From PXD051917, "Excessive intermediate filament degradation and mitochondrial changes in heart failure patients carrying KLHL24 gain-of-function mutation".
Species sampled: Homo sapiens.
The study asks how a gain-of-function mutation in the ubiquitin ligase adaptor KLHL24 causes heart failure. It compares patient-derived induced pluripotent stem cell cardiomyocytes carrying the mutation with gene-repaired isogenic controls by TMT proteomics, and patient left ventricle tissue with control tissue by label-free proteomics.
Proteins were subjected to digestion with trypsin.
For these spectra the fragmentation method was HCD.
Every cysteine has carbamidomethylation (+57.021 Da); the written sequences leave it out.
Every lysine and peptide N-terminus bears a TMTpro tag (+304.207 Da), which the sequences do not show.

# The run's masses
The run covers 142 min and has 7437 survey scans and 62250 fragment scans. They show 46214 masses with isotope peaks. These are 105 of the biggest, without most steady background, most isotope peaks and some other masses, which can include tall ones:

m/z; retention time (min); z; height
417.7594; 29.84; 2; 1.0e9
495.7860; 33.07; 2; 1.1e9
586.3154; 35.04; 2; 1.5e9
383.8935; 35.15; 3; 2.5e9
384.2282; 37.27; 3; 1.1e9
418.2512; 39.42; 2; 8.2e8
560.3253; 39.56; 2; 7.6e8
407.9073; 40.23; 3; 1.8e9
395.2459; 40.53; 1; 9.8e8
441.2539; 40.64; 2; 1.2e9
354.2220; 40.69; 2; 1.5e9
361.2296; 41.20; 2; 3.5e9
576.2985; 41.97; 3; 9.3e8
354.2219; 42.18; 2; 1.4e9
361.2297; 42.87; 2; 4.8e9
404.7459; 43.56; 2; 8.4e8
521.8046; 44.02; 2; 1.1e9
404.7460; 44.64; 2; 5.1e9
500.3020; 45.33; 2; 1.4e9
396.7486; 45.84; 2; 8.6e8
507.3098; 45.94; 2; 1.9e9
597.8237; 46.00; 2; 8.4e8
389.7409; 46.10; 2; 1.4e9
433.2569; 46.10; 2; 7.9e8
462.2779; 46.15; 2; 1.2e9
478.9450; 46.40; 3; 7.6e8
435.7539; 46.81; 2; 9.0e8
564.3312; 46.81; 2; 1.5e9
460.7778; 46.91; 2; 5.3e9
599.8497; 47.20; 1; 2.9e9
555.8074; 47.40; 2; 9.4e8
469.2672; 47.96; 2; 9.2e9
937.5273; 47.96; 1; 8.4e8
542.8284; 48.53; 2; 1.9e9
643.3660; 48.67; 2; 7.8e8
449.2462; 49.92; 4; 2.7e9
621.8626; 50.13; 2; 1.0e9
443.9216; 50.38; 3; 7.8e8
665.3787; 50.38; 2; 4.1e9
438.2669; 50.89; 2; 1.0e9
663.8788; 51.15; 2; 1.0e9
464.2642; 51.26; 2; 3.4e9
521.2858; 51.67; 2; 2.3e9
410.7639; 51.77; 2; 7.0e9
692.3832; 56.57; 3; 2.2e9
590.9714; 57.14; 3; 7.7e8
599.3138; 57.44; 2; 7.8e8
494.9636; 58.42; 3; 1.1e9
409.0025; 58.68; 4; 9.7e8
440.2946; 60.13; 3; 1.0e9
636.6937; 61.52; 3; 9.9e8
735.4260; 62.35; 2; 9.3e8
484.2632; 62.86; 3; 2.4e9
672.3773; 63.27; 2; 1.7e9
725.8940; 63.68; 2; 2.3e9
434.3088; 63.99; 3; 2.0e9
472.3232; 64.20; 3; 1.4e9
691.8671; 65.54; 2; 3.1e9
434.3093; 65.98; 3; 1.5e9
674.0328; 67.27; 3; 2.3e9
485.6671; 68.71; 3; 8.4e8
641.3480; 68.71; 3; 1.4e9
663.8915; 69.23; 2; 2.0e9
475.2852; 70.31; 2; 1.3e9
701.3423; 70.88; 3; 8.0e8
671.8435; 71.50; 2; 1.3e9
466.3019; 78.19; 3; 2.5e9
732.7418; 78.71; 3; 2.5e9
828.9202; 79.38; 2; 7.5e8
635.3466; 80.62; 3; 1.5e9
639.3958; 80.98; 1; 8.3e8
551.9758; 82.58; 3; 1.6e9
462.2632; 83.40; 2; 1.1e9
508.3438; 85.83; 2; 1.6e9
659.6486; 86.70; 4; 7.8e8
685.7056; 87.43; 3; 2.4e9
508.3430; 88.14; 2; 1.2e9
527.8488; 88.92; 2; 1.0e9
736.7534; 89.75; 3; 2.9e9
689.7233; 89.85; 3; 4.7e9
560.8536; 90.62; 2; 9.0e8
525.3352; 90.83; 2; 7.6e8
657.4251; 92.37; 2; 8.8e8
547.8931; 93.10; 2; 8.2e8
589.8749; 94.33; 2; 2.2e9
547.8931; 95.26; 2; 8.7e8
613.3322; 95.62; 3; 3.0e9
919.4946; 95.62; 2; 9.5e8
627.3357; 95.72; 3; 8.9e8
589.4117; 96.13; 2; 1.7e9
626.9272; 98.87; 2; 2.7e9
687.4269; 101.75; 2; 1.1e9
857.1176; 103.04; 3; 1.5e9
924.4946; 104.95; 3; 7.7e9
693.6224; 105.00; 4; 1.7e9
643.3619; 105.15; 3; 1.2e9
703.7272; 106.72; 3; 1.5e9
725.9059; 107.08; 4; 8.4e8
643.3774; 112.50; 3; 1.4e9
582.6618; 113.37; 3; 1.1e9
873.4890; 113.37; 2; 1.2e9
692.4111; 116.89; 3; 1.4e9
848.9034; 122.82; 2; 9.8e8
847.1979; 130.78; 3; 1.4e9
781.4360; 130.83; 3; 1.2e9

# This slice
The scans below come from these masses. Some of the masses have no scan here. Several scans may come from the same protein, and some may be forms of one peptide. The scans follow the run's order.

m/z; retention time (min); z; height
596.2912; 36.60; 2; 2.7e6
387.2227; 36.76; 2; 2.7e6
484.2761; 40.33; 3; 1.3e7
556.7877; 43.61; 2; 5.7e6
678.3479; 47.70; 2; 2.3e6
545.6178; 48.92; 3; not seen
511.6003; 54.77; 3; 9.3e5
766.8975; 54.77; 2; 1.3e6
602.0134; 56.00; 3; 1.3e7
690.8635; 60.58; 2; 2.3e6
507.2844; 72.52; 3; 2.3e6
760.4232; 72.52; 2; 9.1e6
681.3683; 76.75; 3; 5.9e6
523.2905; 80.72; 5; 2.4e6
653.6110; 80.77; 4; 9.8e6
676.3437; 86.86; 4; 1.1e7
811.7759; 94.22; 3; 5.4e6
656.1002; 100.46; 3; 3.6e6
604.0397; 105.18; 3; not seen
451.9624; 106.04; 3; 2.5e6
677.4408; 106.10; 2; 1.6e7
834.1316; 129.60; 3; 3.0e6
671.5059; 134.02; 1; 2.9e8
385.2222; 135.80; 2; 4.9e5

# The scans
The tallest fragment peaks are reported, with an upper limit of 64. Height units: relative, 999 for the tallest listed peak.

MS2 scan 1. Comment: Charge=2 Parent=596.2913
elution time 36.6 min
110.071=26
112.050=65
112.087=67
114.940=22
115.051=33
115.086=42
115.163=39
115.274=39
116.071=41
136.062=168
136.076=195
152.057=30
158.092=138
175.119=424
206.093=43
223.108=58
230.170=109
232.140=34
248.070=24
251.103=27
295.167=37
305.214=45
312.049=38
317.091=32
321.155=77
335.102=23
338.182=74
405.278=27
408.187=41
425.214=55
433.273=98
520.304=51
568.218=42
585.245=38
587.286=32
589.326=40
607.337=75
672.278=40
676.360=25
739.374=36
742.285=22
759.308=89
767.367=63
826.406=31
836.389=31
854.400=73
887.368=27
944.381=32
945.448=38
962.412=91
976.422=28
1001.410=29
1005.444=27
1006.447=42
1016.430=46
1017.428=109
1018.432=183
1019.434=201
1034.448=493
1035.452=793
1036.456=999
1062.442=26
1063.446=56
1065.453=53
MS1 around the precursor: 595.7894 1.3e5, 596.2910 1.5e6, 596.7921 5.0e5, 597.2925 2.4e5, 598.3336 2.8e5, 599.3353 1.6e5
First choice: QSSCSYR
Match probability: 99%
From: Endoplasmic reticulum lectin 1 (ERLEC1, Q96DZ1)
Fragment annotation:
112.087,immonium R-NH3
136.076,immonium Y
158.092,y1-NH3
175.119,y1
305.214,tag ion
317.091,internal SSC-H2O
321.155,y2-NH3
335.102,internal SSC
338.182,y2
405.278,a1
408.187,y3-NH3
425.214,y3
433.273,b1
520.304,b2
568.218,y4-NH3
585.245,y4
587.286,prec-H2O++
589.326,b3-H2O
607.337,b3
672.278,y5
739.374,a4
742.285,y6-NH3
759.308,y6
767.367,b4
826.406,a5
836.389,b5-H2O
854.400,b5

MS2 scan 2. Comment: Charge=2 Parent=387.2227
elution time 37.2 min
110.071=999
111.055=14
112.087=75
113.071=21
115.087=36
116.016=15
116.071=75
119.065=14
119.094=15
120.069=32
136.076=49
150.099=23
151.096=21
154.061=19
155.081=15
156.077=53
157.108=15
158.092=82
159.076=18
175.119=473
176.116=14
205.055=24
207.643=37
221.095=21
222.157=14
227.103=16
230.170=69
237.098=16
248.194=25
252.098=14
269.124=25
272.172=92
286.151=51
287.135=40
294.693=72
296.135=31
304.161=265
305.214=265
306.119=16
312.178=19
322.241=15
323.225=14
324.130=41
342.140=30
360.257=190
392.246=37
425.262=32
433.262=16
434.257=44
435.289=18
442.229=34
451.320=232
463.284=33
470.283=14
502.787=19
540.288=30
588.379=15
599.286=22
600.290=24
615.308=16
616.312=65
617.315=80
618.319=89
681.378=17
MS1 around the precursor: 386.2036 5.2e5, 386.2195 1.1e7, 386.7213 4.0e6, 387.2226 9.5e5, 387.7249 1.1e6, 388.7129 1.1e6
First choice: no peptide assigned

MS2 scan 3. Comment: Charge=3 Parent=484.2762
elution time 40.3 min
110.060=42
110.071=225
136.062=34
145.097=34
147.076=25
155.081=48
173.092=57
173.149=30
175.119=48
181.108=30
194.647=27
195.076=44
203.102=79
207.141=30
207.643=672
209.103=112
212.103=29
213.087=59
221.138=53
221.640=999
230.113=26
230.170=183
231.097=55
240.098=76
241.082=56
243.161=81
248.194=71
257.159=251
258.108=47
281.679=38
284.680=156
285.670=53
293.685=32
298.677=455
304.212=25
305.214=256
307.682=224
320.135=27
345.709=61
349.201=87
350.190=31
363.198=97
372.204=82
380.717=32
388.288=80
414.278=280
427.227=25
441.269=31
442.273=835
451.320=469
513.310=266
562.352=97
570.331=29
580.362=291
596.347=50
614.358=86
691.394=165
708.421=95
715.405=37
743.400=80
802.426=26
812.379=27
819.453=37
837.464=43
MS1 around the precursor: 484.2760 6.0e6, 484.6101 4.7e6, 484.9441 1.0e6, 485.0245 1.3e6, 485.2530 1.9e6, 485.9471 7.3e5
First choice: HATEQEK
Match probability: 99%
From: Dolichyl-diphosphooligosaccharide--protein glycosyltransferase subunit STT3B (STT3B, Q8TCJ2)
Fragment annotation:
110.071,immonium H
145.097,internal AT-CO
155.081,internal AT-H2O
173.092,internal AT
203.102,internal TE-CO
213.087,internal TE-H2O
221.640,b1++
230.113,internal EQ-CO
231.097,internal TE
240.098,internal EQ-H2O
257.159,b2++
258.108,internal EQ
281.679,y2-H2O++
298.677,b3-H2O++
305.214,tag ion
307.682,b3++
345.709,y3-H2O++
363.198,b4-H2O++
372.204,b4++
414.278,a1
427.227,b5-H2O++
442.273,b1
451.320,y1
513.310,b2
562.352,y2-H2O
580.362,y2
596.347,b3-H2O
614.358,b3
691.394,y3-NH3
708.421,y3
715.405,a4
743.400,b4
819.453,y4-H2O
837.464,y4

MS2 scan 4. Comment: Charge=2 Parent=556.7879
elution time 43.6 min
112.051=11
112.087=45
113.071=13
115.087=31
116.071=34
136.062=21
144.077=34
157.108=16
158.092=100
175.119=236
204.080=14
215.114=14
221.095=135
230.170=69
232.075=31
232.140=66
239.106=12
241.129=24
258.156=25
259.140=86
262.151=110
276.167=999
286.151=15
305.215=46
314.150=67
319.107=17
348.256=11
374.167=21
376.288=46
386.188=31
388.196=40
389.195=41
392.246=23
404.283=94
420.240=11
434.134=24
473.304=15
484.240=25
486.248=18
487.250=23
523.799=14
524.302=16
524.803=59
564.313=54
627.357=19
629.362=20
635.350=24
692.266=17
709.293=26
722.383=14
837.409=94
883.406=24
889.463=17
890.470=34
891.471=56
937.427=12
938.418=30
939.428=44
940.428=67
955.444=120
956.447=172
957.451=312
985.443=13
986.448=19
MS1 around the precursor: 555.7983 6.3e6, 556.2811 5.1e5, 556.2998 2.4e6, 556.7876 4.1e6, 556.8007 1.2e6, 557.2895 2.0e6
First choice: VCASDTR
Match probability: 99%
From: PCI domain-containing protein 2 (PCID2, Q5JVF3)
Fragment annotation:
112.087,immonium R-NH3
157.108,y1-H2O
158.092,y1-NH3
175.119,y1
204.080,internal CA-CO
232.075,internal CA
258.156,y2-H2O
259.140,y2-NH3
276.167,y2
305.215,tag ion
319.107,internal CAS
374.167,y3-NH3
376.288,a1
404.283,b1
434.134,internal CASD
564.313,b2
635.350,b3
692.266,y6-NH3
709.293,y6
722.383,b4
837.409,b5

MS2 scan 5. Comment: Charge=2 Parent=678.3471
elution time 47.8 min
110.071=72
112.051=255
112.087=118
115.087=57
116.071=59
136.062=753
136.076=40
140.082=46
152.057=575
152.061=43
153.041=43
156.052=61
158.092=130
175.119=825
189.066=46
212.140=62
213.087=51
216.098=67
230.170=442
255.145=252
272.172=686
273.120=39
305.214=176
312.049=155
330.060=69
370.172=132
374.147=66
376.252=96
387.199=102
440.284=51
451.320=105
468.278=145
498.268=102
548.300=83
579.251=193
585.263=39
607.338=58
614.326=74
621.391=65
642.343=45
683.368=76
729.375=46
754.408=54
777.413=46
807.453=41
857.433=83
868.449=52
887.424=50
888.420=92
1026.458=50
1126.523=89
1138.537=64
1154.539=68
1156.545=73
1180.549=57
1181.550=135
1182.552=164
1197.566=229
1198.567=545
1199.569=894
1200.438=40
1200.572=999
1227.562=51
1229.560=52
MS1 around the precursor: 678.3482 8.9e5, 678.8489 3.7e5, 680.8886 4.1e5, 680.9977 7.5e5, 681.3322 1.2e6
First choice: YTNANTPDR
Match probability: 99%
From: Chymotrypsinogen A (P00766, Bos taurus), a common contaminant
Fragment annotation:
112.087,immonium R-NH3
136.076,immonium Y
158.092,y1-NH3
175.119,y1
273.120,y2-NH3
305.214,tag ion
370.172,y3-NH3
387.199,y3
440.284,a1
468.278,b1
585.263,y5-NH3
683.368,b3
754.408,b4
868.449,b5
888.420,y8

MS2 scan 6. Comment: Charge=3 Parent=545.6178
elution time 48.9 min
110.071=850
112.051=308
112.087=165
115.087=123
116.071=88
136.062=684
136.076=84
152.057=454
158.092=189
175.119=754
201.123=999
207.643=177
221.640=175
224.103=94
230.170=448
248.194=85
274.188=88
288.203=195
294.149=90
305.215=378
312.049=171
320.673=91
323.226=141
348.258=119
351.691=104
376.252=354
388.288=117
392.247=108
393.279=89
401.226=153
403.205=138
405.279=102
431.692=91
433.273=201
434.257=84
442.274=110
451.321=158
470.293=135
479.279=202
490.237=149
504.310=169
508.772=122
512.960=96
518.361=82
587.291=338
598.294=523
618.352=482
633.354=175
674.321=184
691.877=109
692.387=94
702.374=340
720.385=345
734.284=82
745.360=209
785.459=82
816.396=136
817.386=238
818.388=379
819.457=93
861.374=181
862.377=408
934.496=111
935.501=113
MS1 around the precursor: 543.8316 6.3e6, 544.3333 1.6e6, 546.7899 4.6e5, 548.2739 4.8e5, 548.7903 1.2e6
First choice: SSPGSVAASPSGGGGR
Match probability: 99%
From: Oxysterol-binding protein-related protein 10 (OSBPL10, Q9BXB5)
Fragment annotation:
112.087,immonium R-NH3
158.092,y1-NH3
175.119,y1
294.149,y7++
305.215,tag ion
392.247,b1
403.205,y5
479.279,b2
490.237,y6
587.291,y7
633.354,b4
674.321,y8
692.387,a5
702.374,b5-H2O
720.385,b5
745.360,y9
816.396,y10
819.457,b6

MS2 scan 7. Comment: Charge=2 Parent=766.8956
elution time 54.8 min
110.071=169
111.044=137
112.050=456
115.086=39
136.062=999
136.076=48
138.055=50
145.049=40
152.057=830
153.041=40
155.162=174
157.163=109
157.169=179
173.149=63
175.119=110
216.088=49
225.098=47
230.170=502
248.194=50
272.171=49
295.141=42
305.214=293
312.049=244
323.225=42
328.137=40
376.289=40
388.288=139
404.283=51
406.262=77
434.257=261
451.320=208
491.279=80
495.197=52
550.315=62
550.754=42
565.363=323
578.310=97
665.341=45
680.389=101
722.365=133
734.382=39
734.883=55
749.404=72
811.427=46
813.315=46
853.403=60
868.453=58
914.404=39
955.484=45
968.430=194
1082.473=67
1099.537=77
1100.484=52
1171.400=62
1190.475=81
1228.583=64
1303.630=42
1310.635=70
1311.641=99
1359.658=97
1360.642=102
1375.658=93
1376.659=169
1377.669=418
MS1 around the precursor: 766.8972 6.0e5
First choice: EGSSGMDNK
Match probability: 99%
From: Bridge-like lipid transfer protein family member 3A (BLTP3A, Q6BDS2)
Fragment annotation:
305.214,tag ion
406.262,a1
434.257,b1
451.320,y1
491.279,b2
550.315,a3
565.363,y2
578.310,b3
665.341,b4
680.389,y3
722.365,b5
811.427,y4
853.403,b6
868.453,y5
955.484,y6
968.430,b7
1082.473,b8
1099.537,y8

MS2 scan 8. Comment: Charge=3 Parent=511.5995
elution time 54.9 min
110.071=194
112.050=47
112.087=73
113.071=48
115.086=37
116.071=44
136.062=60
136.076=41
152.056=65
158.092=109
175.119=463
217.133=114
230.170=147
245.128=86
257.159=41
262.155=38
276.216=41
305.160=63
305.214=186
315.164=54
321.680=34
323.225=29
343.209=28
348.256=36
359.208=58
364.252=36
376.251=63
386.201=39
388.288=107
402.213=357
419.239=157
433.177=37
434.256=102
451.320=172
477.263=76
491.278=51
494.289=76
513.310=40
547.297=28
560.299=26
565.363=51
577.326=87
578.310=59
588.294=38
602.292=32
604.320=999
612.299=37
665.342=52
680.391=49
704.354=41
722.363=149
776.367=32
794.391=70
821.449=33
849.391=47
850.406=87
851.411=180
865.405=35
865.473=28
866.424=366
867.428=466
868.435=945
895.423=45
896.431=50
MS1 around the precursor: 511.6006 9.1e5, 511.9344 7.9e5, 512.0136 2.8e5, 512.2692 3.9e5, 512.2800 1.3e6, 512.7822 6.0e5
The same neutral mass as scan 7, at another charge and at about the same time. The peaks in common include scan 7's b1, b2, b3, b4, b5, y1, y2 and y3.
First choice: EGSSGMDNK
Match probability: 99%
From: Bridge-like lipid transfer protein family member 3A (BLTP3A, Q6BDS2)
Fragment annotation:
305.214,tag ion
434.256,b1
451.320,y1
491.278,b2
560.299,b3-H2O
565.363,y2
578.310,b3
665.342,b4
680.391,y3
704.354,b5-H2O
722.363,b5

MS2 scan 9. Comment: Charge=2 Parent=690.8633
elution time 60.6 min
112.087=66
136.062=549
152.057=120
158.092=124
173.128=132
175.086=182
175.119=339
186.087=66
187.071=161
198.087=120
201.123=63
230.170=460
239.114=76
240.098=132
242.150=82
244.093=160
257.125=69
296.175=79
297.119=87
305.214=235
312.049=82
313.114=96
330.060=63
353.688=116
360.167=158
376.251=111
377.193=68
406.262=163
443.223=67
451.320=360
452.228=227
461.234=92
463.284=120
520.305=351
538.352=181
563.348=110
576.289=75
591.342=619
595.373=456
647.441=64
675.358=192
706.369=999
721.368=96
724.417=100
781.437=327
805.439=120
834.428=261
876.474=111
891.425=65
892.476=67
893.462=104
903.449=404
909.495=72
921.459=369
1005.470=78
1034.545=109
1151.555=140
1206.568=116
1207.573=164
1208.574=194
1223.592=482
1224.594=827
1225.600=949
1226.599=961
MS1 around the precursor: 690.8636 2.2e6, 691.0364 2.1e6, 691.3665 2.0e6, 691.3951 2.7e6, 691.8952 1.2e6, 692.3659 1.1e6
First choice: not identified

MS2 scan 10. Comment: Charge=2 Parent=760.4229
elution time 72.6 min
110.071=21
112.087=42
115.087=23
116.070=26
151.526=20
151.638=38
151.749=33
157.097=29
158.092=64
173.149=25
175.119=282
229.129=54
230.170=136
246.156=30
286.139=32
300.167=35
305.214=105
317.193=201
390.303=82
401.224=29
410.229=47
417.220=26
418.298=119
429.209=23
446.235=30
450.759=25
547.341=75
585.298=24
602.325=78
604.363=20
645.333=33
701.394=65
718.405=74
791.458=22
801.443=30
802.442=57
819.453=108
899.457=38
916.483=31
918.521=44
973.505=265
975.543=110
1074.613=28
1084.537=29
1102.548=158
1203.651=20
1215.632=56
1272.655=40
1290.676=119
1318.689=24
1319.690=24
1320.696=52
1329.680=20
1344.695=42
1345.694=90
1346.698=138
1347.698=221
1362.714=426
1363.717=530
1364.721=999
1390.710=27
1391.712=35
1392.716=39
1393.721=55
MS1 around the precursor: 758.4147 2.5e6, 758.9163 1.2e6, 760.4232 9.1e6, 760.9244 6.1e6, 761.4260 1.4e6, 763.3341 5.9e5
First choice: LEGNTVGVEAAR
Match probability: 99%
From: Ran GTPase-activating protein 1 (RANGAP1, P46060)
Fragment annotation:
112.087,immonium R-NH3
158.092,y1-NH3
175.119,y1
229.129,y2-NH3
246.156,y2
286.139,internal GVE
300.167,y3-NH3
305.214,tag ion
317.193,y3
390.303,a1
418.298,b1
429.209,y4-NH3
446.235,y4
547.341,b2
585.298,y6-NH3
602.325,y6
604.363,b3
701.394,y7
718.405,b4
791.458,a5
801.443,b5-H2O
802.442,y8
819.453,b5
899.457,y9-NH3
916.483,y9
918.521,b6
973.505,y10
975.543,b7
1074.613,b8
1084.537,y11-H2O
1102.548,y11
1203.651,b9

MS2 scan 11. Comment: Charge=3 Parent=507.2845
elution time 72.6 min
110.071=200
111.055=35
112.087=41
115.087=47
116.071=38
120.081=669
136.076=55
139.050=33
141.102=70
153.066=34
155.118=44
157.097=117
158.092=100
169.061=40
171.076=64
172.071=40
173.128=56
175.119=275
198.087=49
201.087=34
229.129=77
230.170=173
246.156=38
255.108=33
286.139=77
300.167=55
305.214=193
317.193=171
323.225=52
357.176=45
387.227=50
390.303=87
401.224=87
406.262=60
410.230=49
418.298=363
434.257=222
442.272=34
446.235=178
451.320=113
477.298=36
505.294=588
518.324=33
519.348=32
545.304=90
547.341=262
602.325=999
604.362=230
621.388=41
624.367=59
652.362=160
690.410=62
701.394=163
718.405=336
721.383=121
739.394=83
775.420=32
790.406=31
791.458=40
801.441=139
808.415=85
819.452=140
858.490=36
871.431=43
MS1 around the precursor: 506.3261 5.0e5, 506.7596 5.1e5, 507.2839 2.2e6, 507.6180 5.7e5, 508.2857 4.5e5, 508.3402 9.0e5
Same neutral mass as scan 10, at another charge and at about the same time. Shared peaks include that scan's b4, b5, y1, y2, y3, y4, y6 and y7.
First choice: LEGNTVGVEAAR
Match probability: 99%
From: Ran GTPase-activating protein 1 (RANGAP1, P46060)
Fragment annotation:
112.087,immonium R-NH3
157.097,internal VG
158.092,y1-NH3
172.071,internal GN
175.119,y1
201.087,internal EA
229.129,y2-NH3
246.156,y2
286.139,internal GVE
300.167,y3-NH3
305.214,tag ion
317.193,y3
357.176,internal GVEA
390.303,a1
418.298,b1
446.235,y4
519.348,a2
545.304,y5
547.341,b2
602.325,y6
604.362,b3
690.410,a4
701.394,y7
718.405,b4
791.458,a5
801.441,b5-H2O
819.452,b5

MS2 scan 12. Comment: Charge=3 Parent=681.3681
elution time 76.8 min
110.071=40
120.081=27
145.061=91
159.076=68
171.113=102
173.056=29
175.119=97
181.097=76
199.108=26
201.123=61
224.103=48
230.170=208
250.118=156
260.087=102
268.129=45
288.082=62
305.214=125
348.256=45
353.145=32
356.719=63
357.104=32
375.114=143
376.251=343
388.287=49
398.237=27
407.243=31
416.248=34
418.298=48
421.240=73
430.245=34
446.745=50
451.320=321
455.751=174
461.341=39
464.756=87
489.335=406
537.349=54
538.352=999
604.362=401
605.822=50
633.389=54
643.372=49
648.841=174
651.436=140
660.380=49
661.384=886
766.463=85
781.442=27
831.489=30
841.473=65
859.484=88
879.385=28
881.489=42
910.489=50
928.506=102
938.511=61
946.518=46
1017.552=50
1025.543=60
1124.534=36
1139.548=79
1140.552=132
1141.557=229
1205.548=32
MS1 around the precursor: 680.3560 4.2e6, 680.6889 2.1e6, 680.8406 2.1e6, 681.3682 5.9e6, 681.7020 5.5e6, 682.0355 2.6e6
First choice: AIN(+0.98)GPTSASGDDISK
Match probability: 99%
From: RNA-binding protein FXR1 (FXR1, P51114)
Fragment annotation:
145.061,internal SG
159.076,internal SA
171.113,internal PT-CO
173.056,internal N(+0.98)G
181.097,internal PT-H2O
199.108,internal PT
201.123,internal IS
260.087,internal SGD
288.082,internal GDD
305.214,tag ion
348.256,a1
375.114,internal SGDD
376.251,b1
451.320,y1
461.341,a2
489.335,b2
538.352,y2
604.362,b3
633.389,a4
643.372,b4-H2O
651.436,y3
661.384,b4
766.463,y4
831.489,a6
841.473,b6-H2O
859.484,b6
881.489,y5
928.506,b7-H2O
938.511,y6
946.518,b7
1017.552,b8
1025.543,y7

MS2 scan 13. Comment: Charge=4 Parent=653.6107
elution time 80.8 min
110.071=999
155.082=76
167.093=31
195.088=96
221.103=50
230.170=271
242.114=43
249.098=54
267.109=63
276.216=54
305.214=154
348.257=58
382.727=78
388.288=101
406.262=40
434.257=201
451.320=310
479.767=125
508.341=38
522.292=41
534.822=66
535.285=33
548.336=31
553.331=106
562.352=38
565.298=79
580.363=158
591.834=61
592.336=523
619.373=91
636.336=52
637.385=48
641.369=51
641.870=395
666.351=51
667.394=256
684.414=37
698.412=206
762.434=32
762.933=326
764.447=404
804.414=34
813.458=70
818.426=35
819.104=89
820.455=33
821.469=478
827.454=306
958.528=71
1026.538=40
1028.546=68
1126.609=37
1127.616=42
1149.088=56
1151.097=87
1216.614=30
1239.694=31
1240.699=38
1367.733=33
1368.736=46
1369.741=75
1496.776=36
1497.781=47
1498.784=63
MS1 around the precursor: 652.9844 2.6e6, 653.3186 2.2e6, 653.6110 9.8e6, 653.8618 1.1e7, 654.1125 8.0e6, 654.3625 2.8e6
First choice: EMAKDVIEEHGPSEK
Match probability: 99%
From: RNA-binding protein FXR1 (FXR1, P51114)
Fragment annotation:
110.071,immonium H
155.082,internal GP
167.093,internal HG-CO
195.088,internal HG
242.114,internal GPS
249.098,internal EH-H2O
267.109,internal EH
305.214,tag ion
382.727,y4++
406.262,a1
434.257,b1
451.320,y1
479.767,y6++
534.822,b4++
535.285,y7-H2O++
548.336,internal KD
562.352,y2-H2O
565.298,b2
580.363,y2
592.336,b5++
619.373,internal AKD
636.336,b3
641.870,b6++
667.394,y3
698.412,b7++
762.933,b8++
764.447,y4
821.469,y5
827.454,b9++
958.528,y6
1216.614,y8

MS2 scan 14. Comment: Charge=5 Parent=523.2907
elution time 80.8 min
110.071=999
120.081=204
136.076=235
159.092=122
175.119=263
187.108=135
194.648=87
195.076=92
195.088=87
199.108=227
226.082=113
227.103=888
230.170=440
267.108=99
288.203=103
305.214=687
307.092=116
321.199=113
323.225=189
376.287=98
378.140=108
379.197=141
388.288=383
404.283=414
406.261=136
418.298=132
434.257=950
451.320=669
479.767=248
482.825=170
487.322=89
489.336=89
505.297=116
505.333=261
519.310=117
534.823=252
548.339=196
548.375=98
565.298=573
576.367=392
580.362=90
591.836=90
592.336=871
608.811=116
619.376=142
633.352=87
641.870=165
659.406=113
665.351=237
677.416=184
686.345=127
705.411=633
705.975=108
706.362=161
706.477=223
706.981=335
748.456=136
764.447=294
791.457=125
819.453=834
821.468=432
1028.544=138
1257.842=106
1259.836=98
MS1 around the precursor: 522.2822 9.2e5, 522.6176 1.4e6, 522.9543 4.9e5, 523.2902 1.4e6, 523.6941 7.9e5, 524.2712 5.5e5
First choice: EMAKDVIEEHGPSEK as its M+1 isotope
Match probability: 95%
From: RNA-binding protein FXR1 (FXR1, P51114)
Fragment annotation:
110.071,immonium H
305.214,tag ion
406.261,a1
434.257,b1
451.320,y1
479.767,y6++
534.823,b4++
565.298,b2
580.362,y2
592.336,b5++
608.811,y8++
619.376,internal AKD
633.352,b6-NH3++
641.870,b6++
665.351,y9++
764.447,y4
821.468,y5

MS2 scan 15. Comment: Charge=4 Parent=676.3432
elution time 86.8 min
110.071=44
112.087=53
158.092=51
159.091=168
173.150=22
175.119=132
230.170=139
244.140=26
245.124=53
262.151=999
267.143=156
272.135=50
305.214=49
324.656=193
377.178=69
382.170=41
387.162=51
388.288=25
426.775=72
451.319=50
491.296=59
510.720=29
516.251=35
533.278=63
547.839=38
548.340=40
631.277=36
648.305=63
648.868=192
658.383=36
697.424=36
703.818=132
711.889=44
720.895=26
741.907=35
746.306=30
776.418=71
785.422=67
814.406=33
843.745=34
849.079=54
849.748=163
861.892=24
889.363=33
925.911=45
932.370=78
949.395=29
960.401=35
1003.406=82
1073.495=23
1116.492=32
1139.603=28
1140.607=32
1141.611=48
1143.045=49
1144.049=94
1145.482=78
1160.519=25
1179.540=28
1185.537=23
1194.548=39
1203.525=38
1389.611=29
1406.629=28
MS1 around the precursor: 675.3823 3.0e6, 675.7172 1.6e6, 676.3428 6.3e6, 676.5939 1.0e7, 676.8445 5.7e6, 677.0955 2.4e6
First choice: KDELSDWSLAGEDDRDSR
Match probability: 99%
From: RNA-binding protein FXR1 (FXR1, P51114)
Fragment annotation:
112.087,immonium R-NH3
158.092,y1-NH3
159.091,immonium W
175.119,y1
244.140,y2-H2O
245.124,y2-NH3
262.151,y2
267.143,y4++
272.135,internal DR
305.214,tag ion
324.656,y5++
377.178,y3
382.170,y6++
387.162,internal DDR
426.775,b2++
491.296,b3++
510.720,y9++
516.251,y4-NH3
533.278,y4
547.839,b4++
548.340,b4++ 13C
631.277,y5-NH3
648.305,y5
648.868,b6++
703.818,y12++
741.907,b7++
746.306,y6-NH3
776.418,b8-H2O++
785.422,b8++
814.406,b16+++
925.911,y16++
932.370,y8-NH3
949.395,y8
1003.406,y9-NH3
1116.492,y10-NH3
1203.525,y11-NH3
1389.611,y12-NH3
1406.629,y12

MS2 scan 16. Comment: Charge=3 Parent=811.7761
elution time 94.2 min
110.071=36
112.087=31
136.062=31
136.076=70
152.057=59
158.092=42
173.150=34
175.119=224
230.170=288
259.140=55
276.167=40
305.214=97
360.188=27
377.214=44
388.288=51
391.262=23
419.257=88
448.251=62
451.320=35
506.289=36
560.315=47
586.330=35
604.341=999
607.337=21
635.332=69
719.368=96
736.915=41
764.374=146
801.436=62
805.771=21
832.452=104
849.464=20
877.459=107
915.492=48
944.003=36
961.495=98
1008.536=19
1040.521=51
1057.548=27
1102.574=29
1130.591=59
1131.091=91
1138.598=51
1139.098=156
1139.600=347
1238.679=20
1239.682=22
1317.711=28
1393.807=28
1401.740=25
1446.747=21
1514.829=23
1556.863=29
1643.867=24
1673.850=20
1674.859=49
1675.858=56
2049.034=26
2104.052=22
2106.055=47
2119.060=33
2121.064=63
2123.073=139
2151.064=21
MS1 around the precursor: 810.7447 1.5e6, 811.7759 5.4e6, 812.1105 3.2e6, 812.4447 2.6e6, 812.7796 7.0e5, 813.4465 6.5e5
First choice: NSEELYKEIDGVATTR
Match probability: 99%
From: Receptor-type tyrosine-protein phosphatase delta (PTPRD, P23468)
Fragment annotation:
112.087,immonium R-NH3
136.076,immonium Y
158.092,y1-NH3
175.119,y1
259.140,y2-NH3
276.167,y2
305.214,tag ion
360.188,y7++
377.214,y3
391.262,a1
419.257,b1
448.251,y4
506.289,b2
586.330,y6-H2O
604.341,y6
607.337,a3
635.332,b3
719.368,y7
736.915,b7++
764.374,b4
801.436,b8++
805.771,prec-H2O+++
832.452,y8
849.464,b9-NH3++
877.459,b5
915.492,b10++
944.003,b11++
961.495,y9
1040.521,b6
1393.807,y10
1556.863,y11

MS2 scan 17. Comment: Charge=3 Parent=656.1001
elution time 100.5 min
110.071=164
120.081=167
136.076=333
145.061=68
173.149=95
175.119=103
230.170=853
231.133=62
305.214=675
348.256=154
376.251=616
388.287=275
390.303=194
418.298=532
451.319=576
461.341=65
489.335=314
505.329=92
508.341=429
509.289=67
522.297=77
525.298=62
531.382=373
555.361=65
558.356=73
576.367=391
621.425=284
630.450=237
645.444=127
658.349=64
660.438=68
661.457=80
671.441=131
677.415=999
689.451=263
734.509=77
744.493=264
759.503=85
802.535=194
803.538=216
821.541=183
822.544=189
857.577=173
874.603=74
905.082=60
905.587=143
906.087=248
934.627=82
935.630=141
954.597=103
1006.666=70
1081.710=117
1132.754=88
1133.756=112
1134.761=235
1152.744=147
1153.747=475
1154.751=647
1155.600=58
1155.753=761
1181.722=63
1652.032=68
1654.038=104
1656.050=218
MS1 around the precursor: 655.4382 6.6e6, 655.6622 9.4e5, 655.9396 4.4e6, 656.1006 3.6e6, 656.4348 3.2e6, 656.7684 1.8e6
First choice: LIVNLKPEK
Match probability: 99%
From: Receptor-type tyrosine-protein phosphatase delta (PTPRD, P23468)
Fragment annotation:
305.214,tag ion
390.303,a1
418.298,b1
451.319,y1
531.382,b2
555.361,y4++
630.450,b3
645.444,b6++
660.438,internal NLK
677.415,y3
744.493,b4
759.503,internal VNLK
857.577,b5

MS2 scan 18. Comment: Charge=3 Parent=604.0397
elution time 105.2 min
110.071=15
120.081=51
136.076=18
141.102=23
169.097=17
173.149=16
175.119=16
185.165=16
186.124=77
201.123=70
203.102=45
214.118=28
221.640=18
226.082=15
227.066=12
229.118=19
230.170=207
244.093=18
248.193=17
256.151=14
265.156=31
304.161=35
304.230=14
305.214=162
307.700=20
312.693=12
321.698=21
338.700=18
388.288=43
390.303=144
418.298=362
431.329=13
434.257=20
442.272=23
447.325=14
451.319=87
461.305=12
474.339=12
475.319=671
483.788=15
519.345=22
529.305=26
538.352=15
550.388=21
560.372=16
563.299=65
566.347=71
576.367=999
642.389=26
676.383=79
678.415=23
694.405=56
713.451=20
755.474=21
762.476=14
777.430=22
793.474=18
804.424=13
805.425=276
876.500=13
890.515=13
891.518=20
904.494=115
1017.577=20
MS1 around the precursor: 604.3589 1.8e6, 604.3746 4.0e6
First choice: HSLLQTLYKV
Match probability: 90%
From: Ran GTPase-activating protein 1 (RANGAP1, P46060)
Fragment annotation:
110.071,immonium H
136.076,immonium Y
221.640,b1++
256.151,b2-H2O++
265.156,b2++
305.214,tag ion
312.693,b3-H2O++
321.698,b3++
442.272,b1
483.788,b6-H2O++
529.305,b2
550.388,y2
642.389,b3
713.451,y3
755.474,b4

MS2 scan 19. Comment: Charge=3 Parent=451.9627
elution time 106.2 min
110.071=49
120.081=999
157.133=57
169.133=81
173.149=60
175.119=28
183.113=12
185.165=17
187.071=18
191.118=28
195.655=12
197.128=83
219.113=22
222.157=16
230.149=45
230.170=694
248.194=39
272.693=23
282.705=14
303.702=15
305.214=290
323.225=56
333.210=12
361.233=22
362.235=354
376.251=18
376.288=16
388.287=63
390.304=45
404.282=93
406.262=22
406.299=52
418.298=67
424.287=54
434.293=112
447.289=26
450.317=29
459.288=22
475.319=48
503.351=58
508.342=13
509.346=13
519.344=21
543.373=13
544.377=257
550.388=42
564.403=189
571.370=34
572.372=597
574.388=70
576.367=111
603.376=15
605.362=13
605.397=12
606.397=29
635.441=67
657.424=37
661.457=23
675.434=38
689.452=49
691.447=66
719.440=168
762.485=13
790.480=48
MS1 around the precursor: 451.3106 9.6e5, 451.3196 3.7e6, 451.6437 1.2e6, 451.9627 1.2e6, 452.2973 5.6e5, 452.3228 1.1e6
First choice: GPIFALK
Match probability: 90%
From: F-box-like/WD repeat-containing protein TBL1XR1 (TBL1XR1, Q9BZK7) (or a close relative)
Fragment annotation:
120.081,immonium F
191.118,internal FA-CO
219.113,internal FA
282.705,y2++
305.214,tag ion
362.235,b1
434.293,y1-NH3
459.288,b2
544.377,a3
564.403,y2
572.372,b3
635.441,y3
691.447,a4
719.440,b4
762.485,a5
790.480,b5

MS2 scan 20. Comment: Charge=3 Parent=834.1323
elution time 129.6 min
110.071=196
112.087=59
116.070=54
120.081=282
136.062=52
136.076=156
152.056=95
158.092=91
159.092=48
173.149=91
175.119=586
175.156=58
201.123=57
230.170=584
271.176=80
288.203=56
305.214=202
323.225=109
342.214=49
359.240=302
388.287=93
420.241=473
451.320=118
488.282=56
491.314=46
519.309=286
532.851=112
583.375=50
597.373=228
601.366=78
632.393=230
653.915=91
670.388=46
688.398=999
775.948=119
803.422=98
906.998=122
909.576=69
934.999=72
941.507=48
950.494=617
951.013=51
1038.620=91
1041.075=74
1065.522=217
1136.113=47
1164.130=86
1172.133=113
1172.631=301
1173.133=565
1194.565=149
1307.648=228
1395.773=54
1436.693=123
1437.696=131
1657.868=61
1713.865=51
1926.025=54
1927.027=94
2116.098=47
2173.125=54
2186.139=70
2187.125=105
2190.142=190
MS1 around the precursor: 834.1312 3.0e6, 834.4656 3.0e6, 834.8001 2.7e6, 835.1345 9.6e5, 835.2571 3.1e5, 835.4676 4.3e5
First choice: DVIKEIEDFDSLEALR
Match probability: 99%
From: Ran GTPase-activating protein 1 (RANGAP1, P46060)
Fragment annotation:
112.087,immonium R-NH3
120.081,immonium F
158.092,y1-NH3
175.119,y1
201.123,internal SL
271.176,y2-NH3
288.203,y2
305.214,tag ion
342.214,y3-NH3
359.240,y3
420.241,b1
488.282,y4
491.314,a2
519.309,b2
532.851,b4++
597.373,b5++
601.366,y5
632.393,b3
653.915,b6++
670.388,y6-H2O
688.398,y6
775.948,b8++
803.422,y7
906.998,b10++
934.999,y13++
941.507,b11-H2O++
950.494,y8
1041.075,y15++
1065.522,y9
1194.565,y10
1307.648,y11
1436.693,y12
1437.696,y12 13C

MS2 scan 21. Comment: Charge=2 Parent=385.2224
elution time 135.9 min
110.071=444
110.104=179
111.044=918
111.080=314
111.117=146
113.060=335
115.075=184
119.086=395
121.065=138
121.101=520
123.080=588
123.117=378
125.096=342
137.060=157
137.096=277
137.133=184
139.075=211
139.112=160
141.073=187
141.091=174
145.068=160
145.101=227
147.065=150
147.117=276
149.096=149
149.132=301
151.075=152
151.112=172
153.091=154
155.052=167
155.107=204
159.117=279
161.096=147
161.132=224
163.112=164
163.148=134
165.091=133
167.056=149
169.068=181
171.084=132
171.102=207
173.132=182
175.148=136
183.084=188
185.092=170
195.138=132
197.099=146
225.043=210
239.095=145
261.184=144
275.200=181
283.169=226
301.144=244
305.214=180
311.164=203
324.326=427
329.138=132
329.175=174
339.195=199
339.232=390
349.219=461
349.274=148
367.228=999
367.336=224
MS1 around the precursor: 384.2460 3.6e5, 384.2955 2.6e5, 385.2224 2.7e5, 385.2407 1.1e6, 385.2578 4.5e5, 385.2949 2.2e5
First choice: none found

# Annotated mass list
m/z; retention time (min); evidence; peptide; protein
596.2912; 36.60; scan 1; QSSCSYR; ERLEC1
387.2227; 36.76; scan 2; unlabelled; -
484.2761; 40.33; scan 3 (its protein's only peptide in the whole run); HATEQEK; STT3B (rests on one peptide)
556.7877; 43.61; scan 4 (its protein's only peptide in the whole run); VCASDTR; PCID2 (rests on one peptide)
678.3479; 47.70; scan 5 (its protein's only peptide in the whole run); YTNANTPDR; Chymotrypsinogen A (P00766) of Bos taurus, a contaminant (rests on one peptide)
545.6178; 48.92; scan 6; SSPGSVAASPSGGGGR; OSBPL10
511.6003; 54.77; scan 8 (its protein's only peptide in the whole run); EGSSGMDNK; BLTP3A (rests on one peptide)
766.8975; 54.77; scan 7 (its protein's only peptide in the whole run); EGSSGMDNK; BLTP3A (rests on one peptide)
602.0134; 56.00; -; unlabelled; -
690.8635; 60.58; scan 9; unlabelled; -
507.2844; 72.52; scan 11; LEGNTVGVEAAR; RANGAP1
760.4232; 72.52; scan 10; LEGNTVGVEAAR; RANGAP1
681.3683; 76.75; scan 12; AIN(+0.98)GPTSASGDDISK; FXR1
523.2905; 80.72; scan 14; EMAKDVIEEHGPSEK as its M+1 isotope; FXR1
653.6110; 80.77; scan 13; EMAKDVIEEHGPSEK; FXR1
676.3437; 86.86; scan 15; KDELSDWSLAGEDDRDSR; FXR1
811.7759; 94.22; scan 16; NSEELYKEIDGVATTR; PTPRD
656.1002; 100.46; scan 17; LIVNLKPEK; PTPRD
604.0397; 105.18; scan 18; HSLLQTLYKV; RANGAP1
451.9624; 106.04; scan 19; GPIFALK; TBL1XR1 (or a close relative)
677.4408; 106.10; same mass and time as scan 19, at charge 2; GPIFALK; TBL1XR1 (or a close relative)
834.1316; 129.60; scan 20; DVIKEIEDFDSLEALR; RANGAP1
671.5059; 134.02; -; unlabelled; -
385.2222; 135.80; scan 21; unlabelled; -

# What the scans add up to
- Scans 10, 11, 18 and 20: 3 peptides of Ran GTPase-activating protein 1 (RANGAP1, P46060). These scans cover residues 40-67 and 578-587 of its 587 residues.
- Scans 12, 13, 14 and 15: 3 peptides of RNA-binding protein FXR1 (FXR1, P51114). These scans cover residues 416-433 and 564-593 of its 621 residues.
- Scans 16 and 17: 2 peptides of Receptor-type tyrosine-protein phosphatase delta (PTPRD, P23468). These scans cover residues 362-377 and 1071-1079 of its 1912 residues.